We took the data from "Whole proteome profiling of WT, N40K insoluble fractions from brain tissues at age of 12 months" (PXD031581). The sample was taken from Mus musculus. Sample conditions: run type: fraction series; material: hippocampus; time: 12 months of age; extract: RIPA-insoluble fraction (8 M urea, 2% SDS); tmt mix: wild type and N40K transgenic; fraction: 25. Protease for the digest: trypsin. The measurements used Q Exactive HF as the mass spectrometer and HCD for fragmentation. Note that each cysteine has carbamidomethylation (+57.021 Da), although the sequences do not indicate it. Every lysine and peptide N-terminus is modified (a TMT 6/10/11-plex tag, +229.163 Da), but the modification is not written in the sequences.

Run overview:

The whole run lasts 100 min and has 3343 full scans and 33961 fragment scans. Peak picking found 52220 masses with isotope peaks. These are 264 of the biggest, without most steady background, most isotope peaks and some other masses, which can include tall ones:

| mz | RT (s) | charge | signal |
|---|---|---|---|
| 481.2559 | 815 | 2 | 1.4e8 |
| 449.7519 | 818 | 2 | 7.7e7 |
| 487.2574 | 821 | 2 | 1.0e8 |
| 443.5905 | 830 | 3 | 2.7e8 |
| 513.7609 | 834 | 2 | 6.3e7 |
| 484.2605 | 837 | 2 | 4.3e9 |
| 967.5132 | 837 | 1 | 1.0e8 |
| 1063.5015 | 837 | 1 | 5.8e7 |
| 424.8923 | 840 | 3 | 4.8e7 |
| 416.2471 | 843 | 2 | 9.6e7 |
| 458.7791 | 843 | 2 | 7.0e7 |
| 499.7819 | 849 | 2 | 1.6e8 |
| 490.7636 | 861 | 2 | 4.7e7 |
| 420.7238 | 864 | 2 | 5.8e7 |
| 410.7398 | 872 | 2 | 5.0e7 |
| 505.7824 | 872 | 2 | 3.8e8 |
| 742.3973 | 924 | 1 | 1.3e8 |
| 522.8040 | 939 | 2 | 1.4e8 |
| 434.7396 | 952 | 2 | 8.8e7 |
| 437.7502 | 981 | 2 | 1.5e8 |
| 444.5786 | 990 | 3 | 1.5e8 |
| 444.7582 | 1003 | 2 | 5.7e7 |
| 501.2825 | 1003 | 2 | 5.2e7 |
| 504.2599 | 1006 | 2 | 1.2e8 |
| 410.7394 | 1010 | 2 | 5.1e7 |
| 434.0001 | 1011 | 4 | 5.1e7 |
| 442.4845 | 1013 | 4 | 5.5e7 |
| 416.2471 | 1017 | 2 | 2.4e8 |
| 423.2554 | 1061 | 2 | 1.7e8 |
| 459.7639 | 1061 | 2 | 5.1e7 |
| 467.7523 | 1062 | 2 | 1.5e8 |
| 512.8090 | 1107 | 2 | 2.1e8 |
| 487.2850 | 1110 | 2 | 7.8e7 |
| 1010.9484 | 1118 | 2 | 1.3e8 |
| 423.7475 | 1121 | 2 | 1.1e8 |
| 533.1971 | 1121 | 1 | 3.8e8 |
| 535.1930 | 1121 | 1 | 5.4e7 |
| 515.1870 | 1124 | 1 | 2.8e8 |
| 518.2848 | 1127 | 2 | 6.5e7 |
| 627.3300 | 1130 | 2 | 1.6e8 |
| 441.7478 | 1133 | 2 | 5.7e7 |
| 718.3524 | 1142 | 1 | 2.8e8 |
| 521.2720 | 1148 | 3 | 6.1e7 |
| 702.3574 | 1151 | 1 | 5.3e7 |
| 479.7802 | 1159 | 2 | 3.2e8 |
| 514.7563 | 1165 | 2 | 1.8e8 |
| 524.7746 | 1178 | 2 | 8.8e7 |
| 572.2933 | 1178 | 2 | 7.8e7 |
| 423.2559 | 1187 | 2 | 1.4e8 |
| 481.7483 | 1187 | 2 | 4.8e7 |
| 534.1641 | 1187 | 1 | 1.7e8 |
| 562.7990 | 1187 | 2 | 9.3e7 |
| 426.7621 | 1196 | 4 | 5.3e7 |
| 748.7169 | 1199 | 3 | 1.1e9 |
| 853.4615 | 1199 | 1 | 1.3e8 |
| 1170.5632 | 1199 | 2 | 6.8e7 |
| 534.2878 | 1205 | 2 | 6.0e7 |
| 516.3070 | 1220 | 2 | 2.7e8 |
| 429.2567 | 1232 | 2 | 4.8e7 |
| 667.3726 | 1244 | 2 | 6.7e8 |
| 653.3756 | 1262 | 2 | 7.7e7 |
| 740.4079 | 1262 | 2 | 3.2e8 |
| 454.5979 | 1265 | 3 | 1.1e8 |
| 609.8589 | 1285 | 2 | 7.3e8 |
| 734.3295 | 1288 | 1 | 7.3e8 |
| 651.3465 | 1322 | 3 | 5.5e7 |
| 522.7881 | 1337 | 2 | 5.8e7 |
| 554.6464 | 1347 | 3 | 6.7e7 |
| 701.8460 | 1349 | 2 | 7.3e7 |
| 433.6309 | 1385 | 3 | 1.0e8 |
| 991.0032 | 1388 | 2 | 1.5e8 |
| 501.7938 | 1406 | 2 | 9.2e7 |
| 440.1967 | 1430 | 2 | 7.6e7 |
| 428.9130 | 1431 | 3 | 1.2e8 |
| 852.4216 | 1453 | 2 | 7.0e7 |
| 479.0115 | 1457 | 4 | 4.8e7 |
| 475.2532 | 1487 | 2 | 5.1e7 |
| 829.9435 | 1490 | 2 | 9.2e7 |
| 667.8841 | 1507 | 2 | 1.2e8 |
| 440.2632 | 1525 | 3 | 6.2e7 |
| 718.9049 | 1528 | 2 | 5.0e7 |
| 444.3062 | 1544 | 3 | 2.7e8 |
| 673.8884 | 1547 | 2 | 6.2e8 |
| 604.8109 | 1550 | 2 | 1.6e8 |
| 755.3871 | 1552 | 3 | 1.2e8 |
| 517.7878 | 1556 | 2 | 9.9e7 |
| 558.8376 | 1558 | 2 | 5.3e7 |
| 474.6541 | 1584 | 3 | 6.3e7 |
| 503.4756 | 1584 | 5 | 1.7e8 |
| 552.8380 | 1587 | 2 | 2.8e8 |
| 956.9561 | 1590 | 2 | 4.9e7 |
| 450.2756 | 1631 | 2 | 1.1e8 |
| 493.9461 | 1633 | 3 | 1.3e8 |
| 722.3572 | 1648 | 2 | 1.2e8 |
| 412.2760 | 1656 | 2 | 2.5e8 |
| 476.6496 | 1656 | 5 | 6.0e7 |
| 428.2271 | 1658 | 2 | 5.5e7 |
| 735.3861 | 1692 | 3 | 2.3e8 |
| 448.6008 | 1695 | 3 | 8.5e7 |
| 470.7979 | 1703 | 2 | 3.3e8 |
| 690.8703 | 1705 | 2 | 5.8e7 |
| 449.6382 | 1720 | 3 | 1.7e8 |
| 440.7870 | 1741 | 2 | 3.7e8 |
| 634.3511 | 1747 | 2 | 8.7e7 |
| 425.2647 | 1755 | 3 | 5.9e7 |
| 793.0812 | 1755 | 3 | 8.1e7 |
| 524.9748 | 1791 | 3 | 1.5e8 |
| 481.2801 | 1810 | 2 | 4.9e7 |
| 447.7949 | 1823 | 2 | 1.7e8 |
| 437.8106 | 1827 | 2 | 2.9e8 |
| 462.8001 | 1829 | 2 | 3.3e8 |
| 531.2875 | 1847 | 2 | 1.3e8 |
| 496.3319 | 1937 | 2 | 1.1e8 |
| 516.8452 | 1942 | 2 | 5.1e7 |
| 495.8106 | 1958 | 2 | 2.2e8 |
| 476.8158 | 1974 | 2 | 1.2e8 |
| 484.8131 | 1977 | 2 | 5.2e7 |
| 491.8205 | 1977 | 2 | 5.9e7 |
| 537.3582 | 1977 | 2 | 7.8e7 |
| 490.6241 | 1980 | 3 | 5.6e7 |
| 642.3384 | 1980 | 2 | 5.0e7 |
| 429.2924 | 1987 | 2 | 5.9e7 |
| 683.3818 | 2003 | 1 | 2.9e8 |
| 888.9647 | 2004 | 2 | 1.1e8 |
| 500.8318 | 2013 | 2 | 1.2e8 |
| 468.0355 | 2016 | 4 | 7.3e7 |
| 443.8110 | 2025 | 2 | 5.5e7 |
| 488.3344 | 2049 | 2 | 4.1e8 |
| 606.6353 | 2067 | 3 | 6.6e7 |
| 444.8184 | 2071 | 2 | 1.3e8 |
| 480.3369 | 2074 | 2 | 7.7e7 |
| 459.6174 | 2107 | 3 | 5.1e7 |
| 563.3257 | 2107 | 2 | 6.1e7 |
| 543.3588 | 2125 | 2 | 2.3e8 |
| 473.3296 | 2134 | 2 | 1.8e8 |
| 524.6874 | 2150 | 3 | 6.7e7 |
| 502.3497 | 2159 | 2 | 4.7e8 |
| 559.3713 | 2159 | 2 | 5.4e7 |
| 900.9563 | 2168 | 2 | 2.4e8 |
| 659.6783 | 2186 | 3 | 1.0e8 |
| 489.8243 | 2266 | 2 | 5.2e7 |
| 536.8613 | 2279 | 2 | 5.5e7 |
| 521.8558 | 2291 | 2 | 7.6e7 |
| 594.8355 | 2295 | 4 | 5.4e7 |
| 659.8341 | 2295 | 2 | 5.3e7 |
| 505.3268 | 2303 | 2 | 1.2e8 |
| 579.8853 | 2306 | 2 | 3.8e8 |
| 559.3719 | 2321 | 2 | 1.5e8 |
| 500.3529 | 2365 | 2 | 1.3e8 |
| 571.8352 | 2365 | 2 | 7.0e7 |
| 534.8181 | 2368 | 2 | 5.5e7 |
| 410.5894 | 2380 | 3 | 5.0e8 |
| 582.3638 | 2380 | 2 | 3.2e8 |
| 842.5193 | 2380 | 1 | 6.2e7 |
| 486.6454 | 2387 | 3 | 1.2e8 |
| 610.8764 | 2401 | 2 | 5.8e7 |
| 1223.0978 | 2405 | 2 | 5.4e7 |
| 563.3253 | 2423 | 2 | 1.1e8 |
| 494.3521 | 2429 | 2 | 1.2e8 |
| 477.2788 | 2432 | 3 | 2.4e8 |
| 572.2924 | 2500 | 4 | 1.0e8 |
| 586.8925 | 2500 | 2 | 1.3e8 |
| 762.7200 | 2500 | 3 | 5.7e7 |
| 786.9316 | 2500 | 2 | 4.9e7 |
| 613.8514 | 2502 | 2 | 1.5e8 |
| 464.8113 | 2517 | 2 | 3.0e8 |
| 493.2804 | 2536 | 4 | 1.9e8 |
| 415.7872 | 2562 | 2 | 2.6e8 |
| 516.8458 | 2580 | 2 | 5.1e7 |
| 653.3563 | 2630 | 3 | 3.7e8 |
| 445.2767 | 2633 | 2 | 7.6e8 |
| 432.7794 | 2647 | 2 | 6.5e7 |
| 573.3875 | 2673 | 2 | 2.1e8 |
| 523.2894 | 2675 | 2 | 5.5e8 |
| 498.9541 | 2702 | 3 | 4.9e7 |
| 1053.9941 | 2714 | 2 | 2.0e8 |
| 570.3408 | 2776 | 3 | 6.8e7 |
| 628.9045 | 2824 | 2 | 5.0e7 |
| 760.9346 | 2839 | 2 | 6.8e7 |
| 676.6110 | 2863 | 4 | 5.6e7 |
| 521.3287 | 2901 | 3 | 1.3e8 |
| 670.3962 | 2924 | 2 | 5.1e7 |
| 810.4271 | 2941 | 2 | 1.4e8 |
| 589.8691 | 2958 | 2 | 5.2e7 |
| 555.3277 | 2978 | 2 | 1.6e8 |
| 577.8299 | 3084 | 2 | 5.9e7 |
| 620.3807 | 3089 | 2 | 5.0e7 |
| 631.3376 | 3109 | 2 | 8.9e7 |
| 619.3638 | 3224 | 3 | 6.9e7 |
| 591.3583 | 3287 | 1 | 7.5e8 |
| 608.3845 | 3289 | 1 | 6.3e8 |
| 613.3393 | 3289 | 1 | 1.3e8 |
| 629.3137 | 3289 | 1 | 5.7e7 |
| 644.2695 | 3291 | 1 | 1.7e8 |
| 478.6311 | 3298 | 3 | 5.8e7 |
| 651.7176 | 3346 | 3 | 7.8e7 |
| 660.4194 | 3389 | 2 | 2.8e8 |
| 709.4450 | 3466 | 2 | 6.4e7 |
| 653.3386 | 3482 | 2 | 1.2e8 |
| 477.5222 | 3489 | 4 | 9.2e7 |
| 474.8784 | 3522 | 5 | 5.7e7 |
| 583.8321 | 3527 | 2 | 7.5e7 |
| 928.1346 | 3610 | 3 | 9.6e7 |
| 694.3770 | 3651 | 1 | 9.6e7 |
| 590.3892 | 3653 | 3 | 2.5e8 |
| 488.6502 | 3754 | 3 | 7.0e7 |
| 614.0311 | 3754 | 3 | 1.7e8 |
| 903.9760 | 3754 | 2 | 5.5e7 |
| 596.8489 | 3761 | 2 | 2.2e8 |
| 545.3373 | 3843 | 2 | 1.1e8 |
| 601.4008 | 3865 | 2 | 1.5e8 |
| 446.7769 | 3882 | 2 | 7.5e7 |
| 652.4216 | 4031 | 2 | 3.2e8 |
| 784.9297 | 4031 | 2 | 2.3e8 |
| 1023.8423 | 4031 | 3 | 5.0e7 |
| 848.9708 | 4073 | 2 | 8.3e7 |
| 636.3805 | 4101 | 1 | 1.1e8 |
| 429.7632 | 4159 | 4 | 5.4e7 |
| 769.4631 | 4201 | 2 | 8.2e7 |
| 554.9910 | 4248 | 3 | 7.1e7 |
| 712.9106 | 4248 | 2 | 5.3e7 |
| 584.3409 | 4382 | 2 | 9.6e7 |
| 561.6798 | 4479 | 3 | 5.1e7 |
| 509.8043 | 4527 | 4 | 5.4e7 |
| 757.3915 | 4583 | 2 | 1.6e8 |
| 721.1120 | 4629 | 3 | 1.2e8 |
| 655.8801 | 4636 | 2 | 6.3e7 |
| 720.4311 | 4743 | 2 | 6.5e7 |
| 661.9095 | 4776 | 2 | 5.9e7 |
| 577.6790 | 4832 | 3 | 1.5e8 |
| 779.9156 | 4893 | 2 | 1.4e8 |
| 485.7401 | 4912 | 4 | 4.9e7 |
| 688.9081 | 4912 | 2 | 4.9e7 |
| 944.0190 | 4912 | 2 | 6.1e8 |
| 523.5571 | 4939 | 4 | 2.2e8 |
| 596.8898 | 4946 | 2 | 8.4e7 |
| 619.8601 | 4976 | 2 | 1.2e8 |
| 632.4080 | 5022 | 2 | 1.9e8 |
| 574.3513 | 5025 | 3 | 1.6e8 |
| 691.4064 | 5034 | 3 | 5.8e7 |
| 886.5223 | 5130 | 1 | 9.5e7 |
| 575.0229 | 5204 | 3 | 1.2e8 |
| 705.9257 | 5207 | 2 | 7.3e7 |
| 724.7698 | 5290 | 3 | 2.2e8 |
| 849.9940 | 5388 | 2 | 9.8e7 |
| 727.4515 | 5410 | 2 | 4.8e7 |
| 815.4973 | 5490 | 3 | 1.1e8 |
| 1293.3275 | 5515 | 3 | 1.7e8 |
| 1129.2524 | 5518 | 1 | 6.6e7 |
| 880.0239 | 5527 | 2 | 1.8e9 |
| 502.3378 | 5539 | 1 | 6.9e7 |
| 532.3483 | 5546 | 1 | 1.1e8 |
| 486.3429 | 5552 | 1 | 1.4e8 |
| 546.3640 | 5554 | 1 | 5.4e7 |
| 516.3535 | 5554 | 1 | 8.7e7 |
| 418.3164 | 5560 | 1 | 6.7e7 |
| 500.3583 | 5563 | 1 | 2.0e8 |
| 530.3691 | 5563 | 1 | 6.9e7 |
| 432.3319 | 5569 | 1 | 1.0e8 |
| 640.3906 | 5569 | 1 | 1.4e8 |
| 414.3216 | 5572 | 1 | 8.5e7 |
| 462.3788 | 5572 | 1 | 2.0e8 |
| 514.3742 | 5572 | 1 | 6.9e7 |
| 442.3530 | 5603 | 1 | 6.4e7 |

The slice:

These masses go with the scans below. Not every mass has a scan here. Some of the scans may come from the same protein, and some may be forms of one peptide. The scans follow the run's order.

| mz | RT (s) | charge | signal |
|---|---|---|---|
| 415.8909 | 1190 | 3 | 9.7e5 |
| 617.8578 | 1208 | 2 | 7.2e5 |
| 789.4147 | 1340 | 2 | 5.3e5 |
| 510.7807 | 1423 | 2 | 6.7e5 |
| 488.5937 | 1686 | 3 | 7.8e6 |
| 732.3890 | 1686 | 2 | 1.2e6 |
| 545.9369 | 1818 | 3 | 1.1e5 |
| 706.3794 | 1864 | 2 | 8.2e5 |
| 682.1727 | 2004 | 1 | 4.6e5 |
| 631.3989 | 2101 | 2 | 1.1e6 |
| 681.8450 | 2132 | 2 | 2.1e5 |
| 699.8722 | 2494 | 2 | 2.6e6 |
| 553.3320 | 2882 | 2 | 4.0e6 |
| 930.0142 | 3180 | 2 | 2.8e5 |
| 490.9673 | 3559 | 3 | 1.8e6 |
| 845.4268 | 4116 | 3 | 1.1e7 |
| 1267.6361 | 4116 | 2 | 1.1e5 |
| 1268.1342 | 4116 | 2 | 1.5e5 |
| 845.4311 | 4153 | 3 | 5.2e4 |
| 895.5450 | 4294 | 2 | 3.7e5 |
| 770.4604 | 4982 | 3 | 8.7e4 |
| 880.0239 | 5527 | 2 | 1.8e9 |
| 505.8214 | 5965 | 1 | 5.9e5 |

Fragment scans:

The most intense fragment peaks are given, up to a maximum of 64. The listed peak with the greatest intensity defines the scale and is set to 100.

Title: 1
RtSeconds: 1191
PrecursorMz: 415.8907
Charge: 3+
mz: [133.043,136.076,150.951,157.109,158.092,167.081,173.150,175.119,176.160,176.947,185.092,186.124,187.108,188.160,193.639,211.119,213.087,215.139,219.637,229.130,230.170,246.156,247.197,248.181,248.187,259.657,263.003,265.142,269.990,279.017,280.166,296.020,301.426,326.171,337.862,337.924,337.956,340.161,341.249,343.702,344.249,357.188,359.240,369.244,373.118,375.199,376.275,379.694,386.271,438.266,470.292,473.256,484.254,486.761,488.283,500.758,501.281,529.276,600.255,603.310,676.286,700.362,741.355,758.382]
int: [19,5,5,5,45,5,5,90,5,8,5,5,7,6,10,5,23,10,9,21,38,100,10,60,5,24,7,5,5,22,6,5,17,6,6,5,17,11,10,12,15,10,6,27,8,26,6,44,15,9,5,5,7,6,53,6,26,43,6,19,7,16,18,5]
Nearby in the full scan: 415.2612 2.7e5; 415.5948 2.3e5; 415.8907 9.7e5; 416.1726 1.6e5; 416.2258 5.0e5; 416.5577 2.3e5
First choice: RCPDLEAR
Confidence in the match: 0.99
Source protein: Mitogen-activated protein kinase kinase kinase kinase 5 (Map4k5, Q8BPM2)
Peak identities: immonium C(cam) (133.043), y1-18 (157.109), y1-17 (158.092), y1 (175.119), int. PD-28 (185.092), b1^2 (193.639), int. PD (213.087), y2-17 (229.130), whole tag (230.170), y2 (246.156), b2-17^2 (265.142), int. PDL (326.171), y3-18 (357.188), int. CPD (373.118), y3 (375.199), b4^2 (379.694), b1 (386.271), y4 (488.283), b6^2 (500.758), b2-17 (529.276), y5 (603.310), y6 (700.362), b4-17 (741.355), b4 (758.382)

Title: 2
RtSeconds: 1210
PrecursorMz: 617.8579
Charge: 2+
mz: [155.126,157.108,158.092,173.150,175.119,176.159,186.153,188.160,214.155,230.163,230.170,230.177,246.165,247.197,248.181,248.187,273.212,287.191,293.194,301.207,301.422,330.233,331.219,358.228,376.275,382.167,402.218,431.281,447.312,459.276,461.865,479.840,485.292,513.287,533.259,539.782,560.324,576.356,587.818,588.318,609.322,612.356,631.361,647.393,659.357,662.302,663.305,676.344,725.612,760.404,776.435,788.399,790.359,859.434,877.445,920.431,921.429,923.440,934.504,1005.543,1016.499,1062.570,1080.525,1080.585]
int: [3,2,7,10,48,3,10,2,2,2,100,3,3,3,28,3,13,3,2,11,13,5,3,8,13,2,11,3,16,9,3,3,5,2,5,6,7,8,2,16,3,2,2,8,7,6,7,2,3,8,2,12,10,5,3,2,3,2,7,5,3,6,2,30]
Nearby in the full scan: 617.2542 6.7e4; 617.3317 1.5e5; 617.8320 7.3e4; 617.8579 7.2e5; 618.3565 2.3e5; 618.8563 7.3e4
First choice: AGTEAEAK
Confidence in the match: 0.99
Source protein: Periaxin (Prx, O55103)
Peak identities: whole tag (230.170), a1 (273.212), b1 (301.207), a2 (330.233), b2 (358.228), y1 (376.275), a3 (431.281), y2 (447.312), b3 (459.276), a4 (560.324), y3 (576.356), b4 (588.318), a5 (631.361), y4 (647.393), b5 (659.357), a6 (760.404), y5 (776.435), b6 (788.399), b7 (859.434), y7 (934.504)

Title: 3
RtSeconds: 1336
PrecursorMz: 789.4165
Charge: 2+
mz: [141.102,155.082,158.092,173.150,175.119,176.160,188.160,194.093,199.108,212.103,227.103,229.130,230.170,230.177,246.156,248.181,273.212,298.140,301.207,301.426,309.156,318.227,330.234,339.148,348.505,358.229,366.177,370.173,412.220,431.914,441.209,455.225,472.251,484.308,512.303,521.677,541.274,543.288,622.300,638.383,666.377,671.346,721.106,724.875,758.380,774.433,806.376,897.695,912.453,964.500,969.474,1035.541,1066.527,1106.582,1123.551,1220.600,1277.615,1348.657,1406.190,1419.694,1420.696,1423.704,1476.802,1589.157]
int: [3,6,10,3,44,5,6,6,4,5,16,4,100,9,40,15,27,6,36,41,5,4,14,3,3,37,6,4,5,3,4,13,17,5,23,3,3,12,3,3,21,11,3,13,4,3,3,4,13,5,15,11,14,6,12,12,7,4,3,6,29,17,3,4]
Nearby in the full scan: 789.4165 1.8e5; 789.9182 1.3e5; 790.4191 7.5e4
First choice: AGPGPGPGSGAAPEAR
Confidence in the match: 0.99
Source protein: Disks large-associated protein 3 (Dlgap3, Q6PFD5)
Peak identities: int. GP (155.082), y1-17 (158.092), y1 (175.119), int. PE-28 (199.108), int. GPG (212.103), int. PE (227.103), y2-17 (229.130), whole tag (230.170), y2 (246.156), a1 (273.212), int. APE (298.140), b1 (301.207), int. GPGP (309.156), a2 (330.234), b2 (358.229), int. PGSGA (370.173), int. PGSGAA (441.209), y4-17 (455.225), y4 (472.251), a4 (484.308), b4 (512.303), y5 (543.288), a6 (638.383), b6 (666.377), y7 (671.346), y8 (758.380), y10 (912.453), b10 (964.500), y11 (969.474), b11 (1035.541), y12 (1066.527), b12 (1106.582), y13 (1123.551), y14 (1220.600), y15 (1277.615)

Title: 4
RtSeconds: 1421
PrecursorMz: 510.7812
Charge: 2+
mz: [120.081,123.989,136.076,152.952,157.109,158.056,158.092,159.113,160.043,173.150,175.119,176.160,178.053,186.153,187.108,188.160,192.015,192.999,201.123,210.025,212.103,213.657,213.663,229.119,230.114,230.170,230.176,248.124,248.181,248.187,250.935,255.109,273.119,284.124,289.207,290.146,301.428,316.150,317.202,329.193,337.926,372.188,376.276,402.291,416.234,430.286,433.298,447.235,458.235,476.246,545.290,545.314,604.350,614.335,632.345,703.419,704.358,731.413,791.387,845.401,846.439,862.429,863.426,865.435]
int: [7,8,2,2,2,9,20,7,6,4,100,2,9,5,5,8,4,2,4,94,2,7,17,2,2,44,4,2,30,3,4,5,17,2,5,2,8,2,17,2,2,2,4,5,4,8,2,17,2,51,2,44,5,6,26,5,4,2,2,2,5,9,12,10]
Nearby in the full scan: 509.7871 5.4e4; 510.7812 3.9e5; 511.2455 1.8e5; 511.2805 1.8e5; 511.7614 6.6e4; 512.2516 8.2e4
First choice: SLDSVDR
Confidence in the match: 0.99
Source protein: Disks large-associated protein 3 (Dlgap3, Q6PFD5)
Peak identities: y1-18 (157.109), y1-17 (158.092), int. SV-28 (159.113), y1 (175.119), int. SV (187.108), int. LD-28 (201.123), int. LD (229.119), y4-17^2 (230.114), whole tag (230.170), y2-17 (273.119), a1 (289.207), y2 (290.146), int. LDS (316.150), b1 (317.202), y3-17 (372.188), a2 (402.291), b2 (430.286), y4-18 (458.235), y4 (476.246), b3 (545.314), a4 (604.350), b4-18 (614.335), b4 (632.345), a5 (703.419), y6 (704.358), b5 (731.413), b6 (846.439)

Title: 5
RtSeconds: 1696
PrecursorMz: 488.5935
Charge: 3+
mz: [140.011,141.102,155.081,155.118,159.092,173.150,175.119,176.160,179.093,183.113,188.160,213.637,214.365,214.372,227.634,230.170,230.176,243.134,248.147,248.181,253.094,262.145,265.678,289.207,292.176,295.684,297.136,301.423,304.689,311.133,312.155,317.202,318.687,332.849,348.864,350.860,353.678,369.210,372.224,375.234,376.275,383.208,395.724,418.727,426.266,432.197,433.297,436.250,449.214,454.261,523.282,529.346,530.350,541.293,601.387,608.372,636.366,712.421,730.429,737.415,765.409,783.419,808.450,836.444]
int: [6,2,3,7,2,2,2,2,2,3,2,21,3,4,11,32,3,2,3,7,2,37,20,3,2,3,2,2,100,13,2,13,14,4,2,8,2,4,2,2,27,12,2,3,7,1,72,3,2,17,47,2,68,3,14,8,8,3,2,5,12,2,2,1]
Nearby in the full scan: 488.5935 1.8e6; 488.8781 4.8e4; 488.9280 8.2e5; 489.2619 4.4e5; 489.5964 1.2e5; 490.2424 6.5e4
First choice: SHS[Phospho]LEAPGK
Confidence in the match: 0.99
Source protein: Disks large-associated protein 3 (Dlgap3, Q6PFD5)
Peak identities: int. PG (155.081), b2^2 (227.634), whole tag (230.170), int. LE (243.134), b3-98^2 (262.145), y3^2 (265.678), a1 (289.207), b3^2 (311.133), b1 (317.202), b4-98^2 (318.687), y1 (376.275), b5-98^2 (383.208), b6-98^2 (418.727), a2 (426.266), b5^2 (432.197), y2 (433.297), b2-18 (436.250), b2 (454.261), b3-98 (523.282), y3 (530.350), y4 (601.387), b4-98 (636.366), y5-18 (712.421), y5 (730.429), b5-98 (765.409), b6-98 (836.444)

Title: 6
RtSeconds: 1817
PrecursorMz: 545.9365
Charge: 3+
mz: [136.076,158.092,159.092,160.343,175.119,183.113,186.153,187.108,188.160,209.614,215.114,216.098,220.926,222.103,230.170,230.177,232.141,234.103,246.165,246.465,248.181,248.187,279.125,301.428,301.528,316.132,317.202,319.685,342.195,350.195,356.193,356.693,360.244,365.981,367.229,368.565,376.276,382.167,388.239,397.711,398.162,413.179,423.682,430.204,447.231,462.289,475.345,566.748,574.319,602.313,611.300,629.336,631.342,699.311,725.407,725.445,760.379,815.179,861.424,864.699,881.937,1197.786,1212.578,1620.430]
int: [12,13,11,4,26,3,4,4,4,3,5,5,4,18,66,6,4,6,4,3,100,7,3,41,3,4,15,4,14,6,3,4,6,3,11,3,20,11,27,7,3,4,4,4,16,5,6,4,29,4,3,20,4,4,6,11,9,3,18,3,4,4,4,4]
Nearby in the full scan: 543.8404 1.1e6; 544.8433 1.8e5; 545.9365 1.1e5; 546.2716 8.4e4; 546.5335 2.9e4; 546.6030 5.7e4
First choice: SAWHTM[Oxidation]MVSQGR
Confidence in the match: 0.65
Could also be: SAWHTMM[Oxidation]VSQGR - 0.30
Localization is not certain.
Source protein: Disks large-associated protein 3 (Dlgap3, Q6PFD5)
Peak identities (best match): y1-17 (158.092), immonium W (159.092), y1 (175.119), y2-17 (215.114), whole tag (230.170), y2 (232.141), b1 (317.202), b4^2 (356.193), a2 (360.244), b2 (388.239), b5-18^2 (397.711), y4-17 (430.204), y4 (447.231), b3 (574.319), y7-64 (760.379), y8-64 (861.424)

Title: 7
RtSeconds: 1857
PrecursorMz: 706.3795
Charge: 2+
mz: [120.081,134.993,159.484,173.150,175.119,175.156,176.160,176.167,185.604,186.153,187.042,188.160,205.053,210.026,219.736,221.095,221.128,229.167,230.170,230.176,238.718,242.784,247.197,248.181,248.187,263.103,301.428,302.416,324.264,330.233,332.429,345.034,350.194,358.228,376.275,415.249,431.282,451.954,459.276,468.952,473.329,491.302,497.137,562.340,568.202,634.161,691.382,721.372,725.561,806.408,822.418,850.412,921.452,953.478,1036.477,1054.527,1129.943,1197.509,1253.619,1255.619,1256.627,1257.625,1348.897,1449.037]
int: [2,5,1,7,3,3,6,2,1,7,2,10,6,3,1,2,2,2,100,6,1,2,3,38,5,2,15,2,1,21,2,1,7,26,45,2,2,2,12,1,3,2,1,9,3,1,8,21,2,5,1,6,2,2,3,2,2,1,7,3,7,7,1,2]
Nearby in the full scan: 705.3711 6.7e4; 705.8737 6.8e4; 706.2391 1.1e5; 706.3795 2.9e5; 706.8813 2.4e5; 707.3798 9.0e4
First choice: QTFDEADK
Confidence in the match: 0.99
Source protein: 1-phosphatidylinositol 4,5-bisphosphate phosphodiesterase eta-2 (Plch2, A2AP18)
Peak identities: immonium F (120.081), whole tag (230.170), a1 (330.233), b1 (358.228), y1 (376.275), a2 (431.282), b2 (459.276), y2 (491.302), y3 (562.340), y4 (691.382), b4 (721.372), y5 (806.408), a5 (822.418), b5 (850.412), b6 (921.452), y6 (953.478), b7 (1036.477), y7 (1054.527)

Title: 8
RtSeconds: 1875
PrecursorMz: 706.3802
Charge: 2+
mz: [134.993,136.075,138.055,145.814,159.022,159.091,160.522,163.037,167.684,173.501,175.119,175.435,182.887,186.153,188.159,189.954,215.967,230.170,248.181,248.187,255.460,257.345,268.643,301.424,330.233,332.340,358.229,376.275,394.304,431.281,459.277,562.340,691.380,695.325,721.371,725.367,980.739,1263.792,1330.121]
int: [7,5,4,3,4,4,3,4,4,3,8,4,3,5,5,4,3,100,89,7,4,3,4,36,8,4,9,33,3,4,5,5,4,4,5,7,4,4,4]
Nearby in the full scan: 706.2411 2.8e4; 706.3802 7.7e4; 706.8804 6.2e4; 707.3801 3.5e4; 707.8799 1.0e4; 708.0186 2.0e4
The same precursor as scan 7 and at about the same time. Shared peaks include that scan's b1, b2, b4, y1, y3 and y4.
First choice: QTFDEADK
Confidence in the match: 0.98
Source protein: 1-phosphatidylinositol 4,5-bisphosphate phosphodiesterase eta-2 (Plch2, A2AP18)
Peak identities: whole tag (230.170), a1 (330.233), b1 (358.229), y1 (376.275), a2 (431.281), b2 (459.277), y3 (562.340), y4 (691.380), b4 (721.371)

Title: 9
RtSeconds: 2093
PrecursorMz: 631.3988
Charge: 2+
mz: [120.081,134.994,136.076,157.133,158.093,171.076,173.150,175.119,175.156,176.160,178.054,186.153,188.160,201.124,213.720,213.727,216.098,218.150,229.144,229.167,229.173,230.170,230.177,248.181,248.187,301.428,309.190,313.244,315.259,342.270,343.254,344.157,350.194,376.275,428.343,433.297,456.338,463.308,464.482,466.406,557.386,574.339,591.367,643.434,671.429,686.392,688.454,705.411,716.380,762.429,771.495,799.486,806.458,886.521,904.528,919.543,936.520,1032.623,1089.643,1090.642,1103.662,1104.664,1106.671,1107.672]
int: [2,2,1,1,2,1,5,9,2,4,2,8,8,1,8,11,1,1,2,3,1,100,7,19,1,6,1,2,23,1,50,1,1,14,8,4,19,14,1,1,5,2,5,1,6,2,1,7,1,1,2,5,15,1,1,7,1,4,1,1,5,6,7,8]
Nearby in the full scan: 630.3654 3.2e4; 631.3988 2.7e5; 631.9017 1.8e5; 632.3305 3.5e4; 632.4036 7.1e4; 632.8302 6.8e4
First choice: LITNQSK
Confidence in the match: 0.99
Source protein: Bridge-like lipid transfer protein family member 3B (Bltp3b, A2RSJ4)
Peak identities: int. TN (216.098), whole tag (230.170), a1 (315.259), b1 (343.254), int. TNQ (344.157), y1 (376.275), a2 (428.343), b2 (456.338), y2 (463.308), b3 (557.386), y3-17 (574.339), y3 (591.367), a4 (643.434), b4 (671.429), y4 (705.411), a5 (771.495), b5 (799.486), y5 (806.458), b6 (886.521), y6 (919.543)

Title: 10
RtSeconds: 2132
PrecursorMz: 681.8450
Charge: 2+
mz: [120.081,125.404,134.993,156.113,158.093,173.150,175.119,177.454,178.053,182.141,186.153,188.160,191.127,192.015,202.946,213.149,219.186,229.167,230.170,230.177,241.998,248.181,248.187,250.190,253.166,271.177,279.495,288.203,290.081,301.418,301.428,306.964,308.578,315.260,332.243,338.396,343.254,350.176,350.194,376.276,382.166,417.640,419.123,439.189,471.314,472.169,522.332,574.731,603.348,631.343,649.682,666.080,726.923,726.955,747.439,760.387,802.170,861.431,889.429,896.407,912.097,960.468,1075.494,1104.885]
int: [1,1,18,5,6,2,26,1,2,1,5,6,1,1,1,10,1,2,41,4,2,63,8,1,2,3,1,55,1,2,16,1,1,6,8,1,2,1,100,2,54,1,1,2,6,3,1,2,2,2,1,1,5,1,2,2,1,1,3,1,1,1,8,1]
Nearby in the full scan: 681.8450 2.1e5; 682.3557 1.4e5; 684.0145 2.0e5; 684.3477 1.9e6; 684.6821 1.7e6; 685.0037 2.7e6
First choice: LQCEEADLR
Confidence in the match: 0.90
Source protein: DENN domain-containing protein 5B (Dennd5b, A2RSQ0)
Peak identities: y1-17 (158.093), y1 (175.119), whole tag (230.170), y2-17 (271.177), y2 (288.203), a1 (315.260), b1 (343.254), int. CEE (419.123), b2 (471.314), a3 (603.348), b3 (631.343), b4 (760.387), a5 (861.431), b5 (889.429), b6 (960.468), b7 (1075.494)

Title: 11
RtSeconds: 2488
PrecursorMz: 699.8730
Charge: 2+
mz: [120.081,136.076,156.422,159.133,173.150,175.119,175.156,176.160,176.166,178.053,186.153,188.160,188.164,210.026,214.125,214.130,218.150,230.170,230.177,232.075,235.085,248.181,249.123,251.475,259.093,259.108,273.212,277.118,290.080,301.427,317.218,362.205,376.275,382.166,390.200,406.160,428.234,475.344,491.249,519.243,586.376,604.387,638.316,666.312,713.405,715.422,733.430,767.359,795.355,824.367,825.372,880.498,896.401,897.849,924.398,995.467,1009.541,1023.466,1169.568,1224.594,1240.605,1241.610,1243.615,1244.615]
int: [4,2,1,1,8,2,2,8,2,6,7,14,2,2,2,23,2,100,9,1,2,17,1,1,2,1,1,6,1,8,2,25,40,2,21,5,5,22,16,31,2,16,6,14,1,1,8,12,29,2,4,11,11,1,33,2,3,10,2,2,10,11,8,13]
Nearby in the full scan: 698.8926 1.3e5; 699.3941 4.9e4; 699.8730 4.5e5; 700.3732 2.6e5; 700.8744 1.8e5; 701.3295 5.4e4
First choice: CEFEEVK
Confidence in the match: 0.99
Source protein: Large ribosomal subunit protein uL16m (Mrpl16, Q99N93)
Peak identities: immonium F (120.081), whole tag (230.170), int. EF-28 (249.123), int. EE (259.093), int. EF-18 (259.108), int. EF (277.118), a1 (362.205), y1 (376.275), b1 (390.200), int. EFE (406.160), y2 (475.344), a2 (491.249), b2 (519.243), y3-18 (586.376), y3 (604.387), a3 (638.316), b3 (666.312), y4-18 (715.422), y4 (733.430), a4 (767.359), b4 (795.355), y5 (880.498), a5 (896.401), b5 (924.398), a6 (995.467), y6 (1009.541), b6 (1023.466)

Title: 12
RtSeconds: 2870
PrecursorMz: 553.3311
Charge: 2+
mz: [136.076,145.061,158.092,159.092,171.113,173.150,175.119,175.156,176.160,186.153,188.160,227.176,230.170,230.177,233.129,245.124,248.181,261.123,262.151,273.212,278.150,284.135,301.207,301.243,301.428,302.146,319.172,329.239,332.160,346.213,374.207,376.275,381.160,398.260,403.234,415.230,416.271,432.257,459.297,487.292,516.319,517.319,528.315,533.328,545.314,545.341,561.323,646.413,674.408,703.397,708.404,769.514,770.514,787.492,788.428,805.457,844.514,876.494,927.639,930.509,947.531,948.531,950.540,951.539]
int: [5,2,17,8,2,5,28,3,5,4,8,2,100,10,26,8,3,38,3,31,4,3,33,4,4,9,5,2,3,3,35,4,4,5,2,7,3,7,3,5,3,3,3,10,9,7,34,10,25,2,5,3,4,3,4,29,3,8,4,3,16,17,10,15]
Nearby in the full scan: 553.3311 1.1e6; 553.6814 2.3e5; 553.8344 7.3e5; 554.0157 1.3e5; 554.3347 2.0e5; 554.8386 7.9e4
First choice: APYLLGSR
Confidence in the match: 0.99
Source protein: Disks large-associated protein 3 (Dlgap3, Q6PFD5)
Peak identities: immonium Y (136.076), int. GS (145.061), y1-17 (158.092), int. LG (171.113), y1 (175.119), int. LL (227.176), whole tag (230.170), int. PY-28 (233.129), y2-17 (245.124), int. PY (261.123), y2 (262.151), a1 (273.212), b1 (301.207), y3-17 (302.146), y3 (319.172), int. PYL (374.207), b2 (398.260), y7^2 (403.234), y4-17 (415.230), y4 (432.257), int. PYLL (487.292), y5-17 (528.315), a3 (533.328), y5 (545.341), b3 (561.323), a4 (646.413), b4 (674.408), y6 (708.404), b5 (787.492), y7-17 (788.428), y7 (805.457), b6 (844.514)

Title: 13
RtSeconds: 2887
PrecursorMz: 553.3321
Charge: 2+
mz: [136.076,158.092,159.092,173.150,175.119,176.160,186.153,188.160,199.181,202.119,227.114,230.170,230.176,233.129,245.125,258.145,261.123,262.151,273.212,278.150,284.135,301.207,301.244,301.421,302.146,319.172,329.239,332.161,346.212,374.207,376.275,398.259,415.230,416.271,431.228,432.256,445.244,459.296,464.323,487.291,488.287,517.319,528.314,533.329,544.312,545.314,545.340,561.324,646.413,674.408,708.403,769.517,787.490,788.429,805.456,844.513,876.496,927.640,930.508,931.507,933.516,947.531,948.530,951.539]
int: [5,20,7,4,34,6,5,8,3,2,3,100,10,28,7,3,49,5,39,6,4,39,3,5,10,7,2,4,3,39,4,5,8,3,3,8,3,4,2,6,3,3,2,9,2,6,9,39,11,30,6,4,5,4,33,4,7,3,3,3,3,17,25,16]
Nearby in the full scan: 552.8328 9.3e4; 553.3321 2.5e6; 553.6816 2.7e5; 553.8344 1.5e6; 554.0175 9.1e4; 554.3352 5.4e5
The same precursor as scan 12 and at about the same time. Recurring here: that scan's b6, y1, y2, y3, y4, y5, y6 and y7.
First choice: APYLLGSR
Confidence in the match: 0.99
Source protein: Disks large-associated protein 3 (Dlgap3, Q6PFD5)
Peak identities: immonium Y (136.076), y1-17 (158.092), y1 (175.119), whole tag (230.170), int. PY-28 (233.129), y2-17 (245.125), int. LGS (258.145), int. PY (261.123), y2 (262.151), a1 (273.212), b1 (301.207), y3-17 (302.146), y3 (319.172), int. PYL (374.207), b2 (398.259), y4-17 (415.230), y4 (432.256), int. PYLL (487.291), y5-17 (528.314), a3 (533.329), int. PYLLG (544.312), y5 (545.340), b3 (561.324), a4 (646.413), b4 (674.408), y6 (708.403), b5 (787.490), y7-17 (788.429), y7 (805.456), b6 (844.513)

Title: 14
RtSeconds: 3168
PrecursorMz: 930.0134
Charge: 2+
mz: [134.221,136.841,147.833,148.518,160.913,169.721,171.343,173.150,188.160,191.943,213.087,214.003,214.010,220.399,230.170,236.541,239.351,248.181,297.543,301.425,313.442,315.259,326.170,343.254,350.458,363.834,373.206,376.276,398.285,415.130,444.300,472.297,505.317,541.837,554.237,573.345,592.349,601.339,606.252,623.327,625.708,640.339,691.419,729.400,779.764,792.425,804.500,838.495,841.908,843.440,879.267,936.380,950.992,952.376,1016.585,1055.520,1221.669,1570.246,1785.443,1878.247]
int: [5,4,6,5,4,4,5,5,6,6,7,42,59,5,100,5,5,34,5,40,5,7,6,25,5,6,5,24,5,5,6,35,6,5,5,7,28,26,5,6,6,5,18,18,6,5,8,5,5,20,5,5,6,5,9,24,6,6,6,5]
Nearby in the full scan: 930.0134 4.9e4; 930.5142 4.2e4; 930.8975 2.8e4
First choice: LEEQNPDIVSEK
Confidence in the match: 0.99
Source protein: Tyrosine-protein kinase JAK1 (Jak1, P52332)
Peak identities: whole tag (230.170), a1 (315.259), int. PDI (326.170), b1 (343.254), y1 (376.276), a2 (444.300), b2 (472.297), y2 (505.317), a3 (573.345), y3 (592.349), b3 (601.339), y4 (691.419), b4 (729.400), y5 (804.500), b5 (843.440), y7 (1016.585), b7 (1055.520)

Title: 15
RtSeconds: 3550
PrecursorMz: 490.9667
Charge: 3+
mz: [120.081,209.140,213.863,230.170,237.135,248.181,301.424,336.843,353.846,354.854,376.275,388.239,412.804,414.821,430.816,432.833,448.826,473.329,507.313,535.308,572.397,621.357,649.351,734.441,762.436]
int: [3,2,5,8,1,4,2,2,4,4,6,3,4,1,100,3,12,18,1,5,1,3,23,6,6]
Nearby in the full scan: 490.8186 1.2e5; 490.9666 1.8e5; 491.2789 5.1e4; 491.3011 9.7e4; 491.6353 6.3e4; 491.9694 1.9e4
First choice: GTFNIHVPK
Confidence in the match: 0.99
Source protein: Embigin (Emb, P21995)
Peak identities: immonium F (120.081), whole tag (230.170), y1 (376.275), b2 (388.239), y2 (473.329), a3 (507.313), b3 (535.308), y3 (572.397), a4 (621.357), b4 (649.351), a5 (734.441), b5 (762.436)

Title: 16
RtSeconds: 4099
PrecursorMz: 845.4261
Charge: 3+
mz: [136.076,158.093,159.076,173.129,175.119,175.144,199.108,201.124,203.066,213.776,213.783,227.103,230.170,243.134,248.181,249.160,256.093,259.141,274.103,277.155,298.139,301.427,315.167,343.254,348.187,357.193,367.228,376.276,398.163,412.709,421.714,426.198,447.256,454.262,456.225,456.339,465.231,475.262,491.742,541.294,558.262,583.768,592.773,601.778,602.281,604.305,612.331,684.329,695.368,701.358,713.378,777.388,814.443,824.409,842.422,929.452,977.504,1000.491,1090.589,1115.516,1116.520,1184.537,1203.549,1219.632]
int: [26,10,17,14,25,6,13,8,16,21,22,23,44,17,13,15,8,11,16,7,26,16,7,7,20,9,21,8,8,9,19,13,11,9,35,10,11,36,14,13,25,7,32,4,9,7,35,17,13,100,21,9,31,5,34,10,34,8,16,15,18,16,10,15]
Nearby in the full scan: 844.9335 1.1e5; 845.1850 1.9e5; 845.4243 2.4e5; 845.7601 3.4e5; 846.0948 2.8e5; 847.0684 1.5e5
First choice: HSSATESADSIEIYIPEAQTR
Confidence in the match: 0.99
Source protein: Disks large-associated protein 3 (Dlgap3, Q6PFD5)
Peak identities: immonium Y (136.076), y1-17 (158.093), int. SA (159.076), int. SI-28 (173.129), y1 (175.119), int. PE-28 (199.108), int. SI (201.124), int. DS (203.066), int. PE (227.103), whole tag (230.170), int. IE (243.134), int. IY-28 (249.160), int. SAD-18 (256.093), y2-17 (259.141), int. SAD (274.103), int. IY (277.155), int. PEA (298.139), b5-18^2 (348.187), b5^2 (357.193), b1 (367.228), b6-18^2 (412.709), b6^2 (421.714), int. PEAQ (426.198), b2 (454.262), b7-18^2 (456.225), b7^2 (465.231), y4 (475.262), b8-18^2 (491.742), b3 (541.294), b9^2 (558.262), b10-18^2 (592.773), b10^2 (601.778), y5 (604.305), b4 (612.331), y6-17 (684.329), b5-18 (695.368), y6 (701.358), b5 (713.378), y7 (814.443), b6-18 (824.409), b6 (842.422), b7 (929.452), y8 (977.504), b8 (1000.491), y9 (1090.589), b9 (1115.516), b9 M+1 (1116.520), b10-18 (1184.537), y10 (1219.632)

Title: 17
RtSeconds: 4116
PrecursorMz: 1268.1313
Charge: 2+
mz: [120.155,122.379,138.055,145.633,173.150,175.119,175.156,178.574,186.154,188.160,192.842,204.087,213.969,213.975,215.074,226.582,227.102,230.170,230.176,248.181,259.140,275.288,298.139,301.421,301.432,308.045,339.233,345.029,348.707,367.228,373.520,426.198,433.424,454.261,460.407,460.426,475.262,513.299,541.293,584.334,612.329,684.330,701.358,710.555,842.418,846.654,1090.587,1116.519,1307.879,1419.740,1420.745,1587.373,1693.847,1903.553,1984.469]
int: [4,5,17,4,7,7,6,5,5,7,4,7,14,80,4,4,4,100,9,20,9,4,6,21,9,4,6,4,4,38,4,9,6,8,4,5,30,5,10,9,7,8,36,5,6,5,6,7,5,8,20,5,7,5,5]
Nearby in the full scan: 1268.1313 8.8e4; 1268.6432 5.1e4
First choice: HSSATESADSIEIYIPEAQTR with an M+1 precursor
Confidence in the match: 0.99
Source protein: Disks large-associated protein 3 (Dlgap3, Q6PFD5)
Peak identities: y1 (175.119), whole tag (230.170), y2-17 (259.140), int. PEA (298.139), a1 (339.233), b1 (367.228), int. PEAQ (426.198), b2 (454.261), y4 (475.262), a3 (513.299), b3 (541.293), a4 (584.334), b4 (612.329), y6-17 (684.330), y6 (701.358), b6 (842.418), y9 (1090.587), y12 (1419.740), y12 M+1 (1420.745)

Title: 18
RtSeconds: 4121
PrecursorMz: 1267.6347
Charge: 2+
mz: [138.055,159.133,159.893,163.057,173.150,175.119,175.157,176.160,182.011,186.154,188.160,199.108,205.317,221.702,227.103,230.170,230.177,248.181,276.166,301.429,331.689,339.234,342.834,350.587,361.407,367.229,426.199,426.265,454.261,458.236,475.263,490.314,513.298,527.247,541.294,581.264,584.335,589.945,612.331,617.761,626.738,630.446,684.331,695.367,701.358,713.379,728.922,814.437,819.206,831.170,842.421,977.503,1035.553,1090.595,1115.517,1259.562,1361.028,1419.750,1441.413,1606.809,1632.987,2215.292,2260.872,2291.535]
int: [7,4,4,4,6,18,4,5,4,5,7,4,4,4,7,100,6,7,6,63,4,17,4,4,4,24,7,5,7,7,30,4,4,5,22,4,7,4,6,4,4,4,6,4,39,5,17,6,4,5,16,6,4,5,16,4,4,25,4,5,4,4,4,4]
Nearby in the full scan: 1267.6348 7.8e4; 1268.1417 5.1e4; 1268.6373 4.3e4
The same neutral mass as scan 16, in a different charge state and at about the same time. The peaks in common include that scan's b6, b9, y1, y4, y6, y7, y8 and y9.
First choice: HSSATESADSIEIYIPEAQTR
Confidence in the match: 0.99
Source protein: Disks large-associated protein 3 (Dlgap3, Q6PFD5)
Peak identities: y1 (175.119), int. PE-28 (199.108), int. PE (227.103), whole tag (230.170), y2 (276.166), a1 (339.234), b1 (367.229), int. PEAQ (426.199), a2 (426.265), b2 (454.261), y4-17 (458.236), y4 (475.263), a3 (513.298), int. PEAQT (527.247), b3 (541.294), a4 (584.335), b4 (612.331), y6-17 (684.331), b5-18 (695.367), y6 (701.358), b5 (713.379), y7 (814.437), b6 (842.421), y8 (977.503), y9 (1090.595), b9 (1115.517), y12 (1419.750)

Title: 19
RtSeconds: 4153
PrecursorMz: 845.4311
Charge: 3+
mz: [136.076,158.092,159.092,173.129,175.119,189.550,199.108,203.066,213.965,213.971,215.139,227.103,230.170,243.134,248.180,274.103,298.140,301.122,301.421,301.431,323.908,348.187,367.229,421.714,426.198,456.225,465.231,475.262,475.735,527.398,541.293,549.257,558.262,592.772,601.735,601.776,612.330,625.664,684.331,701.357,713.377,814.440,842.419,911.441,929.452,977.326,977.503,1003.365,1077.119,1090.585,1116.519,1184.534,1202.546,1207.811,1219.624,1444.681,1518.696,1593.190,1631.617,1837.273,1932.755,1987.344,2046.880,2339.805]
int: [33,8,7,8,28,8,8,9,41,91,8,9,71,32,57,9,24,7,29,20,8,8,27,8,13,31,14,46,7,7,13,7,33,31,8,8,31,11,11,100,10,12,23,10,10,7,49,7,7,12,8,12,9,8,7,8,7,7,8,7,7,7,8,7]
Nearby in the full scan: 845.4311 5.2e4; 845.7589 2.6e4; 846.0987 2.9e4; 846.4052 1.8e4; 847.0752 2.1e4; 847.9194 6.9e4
Same precursor as scan 16. Recurring here: that scan's b10^2, y1, y4, y6, y7, y8, y9 and y10.
First choice: HSSATESADSIEIYIPEAQTR
Confidence in the match: 0.90
Source protein: Disks large-associated protein 3 (Dlgap3, Q6PFD5)
Peak identities: immonium Y (136.076), y1-17 (158.092), y1 (175.119), int. PE-28 (199.108), int. DS (203.066), int. IE-28 (215.139), int. PE (227.103), whole tag (230.170), int. IE (243.134), int. SAD (274.103), int. PEA (298.140), b5-18^2 (348.187), b1 (367.229), b6^2 (421.714), int. PEAQ (426.198), b7-18^2 (456.225), b7^2 (465.231), y4 (475.262), b3 (541.293), b9-18^2 (549.257), b9^2 (558.262), b10-18^2 (592.772), b10^2 (601.776), b4 (612.330), y6-17 (684.331), y6 (701.357), b5 (713.377), y7 (814.440), b6 (842.419), y16^2 (911.441), b7 (929.452), y8 (977.503), y9 (1090.585), b10-18 (1184.534), b10 (1202.546), y10 (1219.624), b12 (1444.681)

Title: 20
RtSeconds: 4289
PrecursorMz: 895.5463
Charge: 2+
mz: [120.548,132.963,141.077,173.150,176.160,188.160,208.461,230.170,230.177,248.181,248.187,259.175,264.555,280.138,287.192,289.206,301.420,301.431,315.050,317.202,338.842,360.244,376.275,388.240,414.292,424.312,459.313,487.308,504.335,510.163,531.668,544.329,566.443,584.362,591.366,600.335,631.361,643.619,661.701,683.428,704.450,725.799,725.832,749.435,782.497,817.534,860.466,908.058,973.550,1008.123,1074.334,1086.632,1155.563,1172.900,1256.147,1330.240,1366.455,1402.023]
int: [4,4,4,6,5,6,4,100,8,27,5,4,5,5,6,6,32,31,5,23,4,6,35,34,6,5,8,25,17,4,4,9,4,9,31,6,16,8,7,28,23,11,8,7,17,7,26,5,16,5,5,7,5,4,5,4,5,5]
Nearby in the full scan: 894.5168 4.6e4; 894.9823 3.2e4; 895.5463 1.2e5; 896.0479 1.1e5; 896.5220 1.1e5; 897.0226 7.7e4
First choice: SAVGSTQLLLSQK
Confidence in the match: 0.99
Source protein: Disks large-associated protein 3 (Dlgap3, Q6PFD5)
Peak identities: whole tag (230.170), a1 (289.206), b1 (317.202), a2 (360.244), y1 (376.275), b2 (388.240), a3 (459.313), b3 (487.308), y2 (504.335), b4 (544.329), y3 (591.366), b5 (631.361), y4 (704.450), y5 (817.534), b7 (860.466), b8 (973.550), b9 (1086.632)

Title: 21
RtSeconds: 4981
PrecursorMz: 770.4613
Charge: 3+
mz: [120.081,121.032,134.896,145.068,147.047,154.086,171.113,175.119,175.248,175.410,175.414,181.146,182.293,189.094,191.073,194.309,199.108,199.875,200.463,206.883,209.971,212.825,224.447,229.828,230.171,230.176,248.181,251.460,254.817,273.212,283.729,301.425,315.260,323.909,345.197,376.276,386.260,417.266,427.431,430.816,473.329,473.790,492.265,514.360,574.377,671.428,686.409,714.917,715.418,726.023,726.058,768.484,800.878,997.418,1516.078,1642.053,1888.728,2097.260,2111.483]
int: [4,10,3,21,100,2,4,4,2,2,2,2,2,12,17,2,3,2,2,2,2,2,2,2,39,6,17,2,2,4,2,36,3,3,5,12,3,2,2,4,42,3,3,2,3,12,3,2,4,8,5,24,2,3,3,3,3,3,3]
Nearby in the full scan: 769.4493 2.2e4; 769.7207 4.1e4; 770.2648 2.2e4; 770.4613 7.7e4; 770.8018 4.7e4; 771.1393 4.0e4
First choice: DFPKPTINGLPPTPK
Confidence in the match: 0.90
Source protein: Mitogen-activated protein kinase kinase kinase kinase 5 (Map4k5, Q8BPM2)
Peak identities: immonium F (120.081), whole tag (230.171), b1 (345.197), y1 (376.276), y2 (473.329), b4^2 (473.790), b2 (492.265), y3 (574.377), y4 (671.428), b8^2 (686.409), b9^2 (714.917), b9^2 M+1 (715.418), y5 (768.484)

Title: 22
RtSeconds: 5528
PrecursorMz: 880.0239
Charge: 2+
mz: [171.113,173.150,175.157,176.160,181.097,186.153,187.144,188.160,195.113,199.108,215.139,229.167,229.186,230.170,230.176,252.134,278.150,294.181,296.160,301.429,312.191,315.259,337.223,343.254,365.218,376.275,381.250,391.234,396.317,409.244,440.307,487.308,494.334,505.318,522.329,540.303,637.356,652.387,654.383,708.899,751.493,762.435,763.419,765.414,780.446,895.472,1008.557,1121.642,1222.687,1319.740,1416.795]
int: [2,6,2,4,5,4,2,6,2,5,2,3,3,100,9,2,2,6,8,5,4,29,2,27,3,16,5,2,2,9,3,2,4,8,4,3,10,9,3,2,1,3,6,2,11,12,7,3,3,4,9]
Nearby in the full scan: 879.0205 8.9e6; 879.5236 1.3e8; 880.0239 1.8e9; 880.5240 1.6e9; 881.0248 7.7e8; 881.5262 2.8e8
First choice: LPPTLLDQFEK
Confidence in the match: 0.99
Source protein: Disks large-associated protein 3 (Dlgap3, Q6PFD5)
Peak identities: int. PT-28 (171.113), int. PT-18 (181.097), int. TL-28 (187.144), int. PP (195.113), int. PT (199.108), int. TL (215.139), whole tag (230.170), int. PPT-18 (278.150), int. PTL-18 (294.181), int. PPT (296.160), int. PTL (312.191), a1 (315.259), b1 (343.254), y1 (376.275), int. PPTL (409.244), b2 (440.307), y2-18 (487.308), y2 (505.318), int. PPTLL (522.329), int. PTLLD (540.303), int. PPTLLD (637.356), y3 (652.387), y10^2 (708.899), b5 (751.493), y4-18 (762.435), y4-17 (763.419), y4 (780.446), y5 (895.472), y6 (1008.557), y7 (1121.642), y8 (1222.687), y9 (1319.740), y10 (1416.795)

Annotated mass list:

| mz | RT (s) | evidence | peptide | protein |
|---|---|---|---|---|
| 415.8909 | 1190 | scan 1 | RCPDLEAR | Map4k5 |
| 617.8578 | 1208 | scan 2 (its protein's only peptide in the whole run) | AGTEAEAK | Prx (rests on one peptide) |
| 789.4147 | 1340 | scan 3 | AGPGPGPGSGAAPEAR | Dlgap3 |
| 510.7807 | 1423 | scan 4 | SLDSVDR | Dlgap3 |
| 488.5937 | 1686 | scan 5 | SHS[Phospho]LEAPGK | Dlgap3 |
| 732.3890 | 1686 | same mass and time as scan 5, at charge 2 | SHS[Phospho]LEAPGK | Dlgap3 |
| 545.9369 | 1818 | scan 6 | SAWHTM[Oxidation]MVSQGR (site uncertain) | Dlgap3 |
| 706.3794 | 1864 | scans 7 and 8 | QTFDEADK | Plch2 |
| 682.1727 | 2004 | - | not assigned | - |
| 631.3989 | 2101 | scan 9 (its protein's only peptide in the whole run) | LITNQSK | Bltp3b (rests on one peptide) |
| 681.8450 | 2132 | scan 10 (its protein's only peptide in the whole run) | LQCEEADLR | Dennd5b (rests on one peptide) |
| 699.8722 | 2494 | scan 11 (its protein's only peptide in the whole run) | CEFEEVK | Mrpl16 (rests on one peptide) |
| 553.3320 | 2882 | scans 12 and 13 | APYLLGSR | Dlgap3 |
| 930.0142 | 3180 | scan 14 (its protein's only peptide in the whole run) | LEEQNPDIVSEK | Jak1 (rests on one peptide) |
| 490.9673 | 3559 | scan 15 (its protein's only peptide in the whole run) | GTFNIHVPK | Emb (rests on one peptide) |
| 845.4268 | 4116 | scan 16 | HSSATESADSIEIYIPEAQTR | Dlgap3 |
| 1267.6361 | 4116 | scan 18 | HSSATESADSIEIYIPEAQTR | Dlgap3 |
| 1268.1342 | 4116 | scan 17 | HSSATESADSIEIYIPEAQTR with an M+1 precursor | Dlgap3 |
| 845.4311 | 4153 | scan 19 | HSSATESADSIEIYIPEAQTR | Dlgap3 |
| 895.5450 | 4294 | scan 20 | SAVGSTQLLLSQK | Dlgap3 |
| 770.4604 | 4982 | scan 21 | DFPKPTINGLPPTPK | Map4k5 |
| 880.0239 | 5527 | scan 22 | LPPTLLDQFEK | Dlgap3 |
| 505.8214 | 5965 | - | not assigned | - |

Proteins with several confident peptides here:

- Scans 1 and 21: 2 peptides of Mitogen-activated protein kinase kinase kinase kinase 5 (Map4k5, Q8BPM2). These scans cover residues 417-424 and 478-492 of its 847 residues.
- Scans 3, 4, 5, 6, 12, 13, 16, 17, 18, 19, 20 and 22: 8 peptides of Disks large-associated protein 3 (Dlgap3, Q6PFD5). These scans cover residues 31-38, 118-128, 147-162, 183-191, 328-339, 833-845, 930-936 and 956-976 of its 977 residues.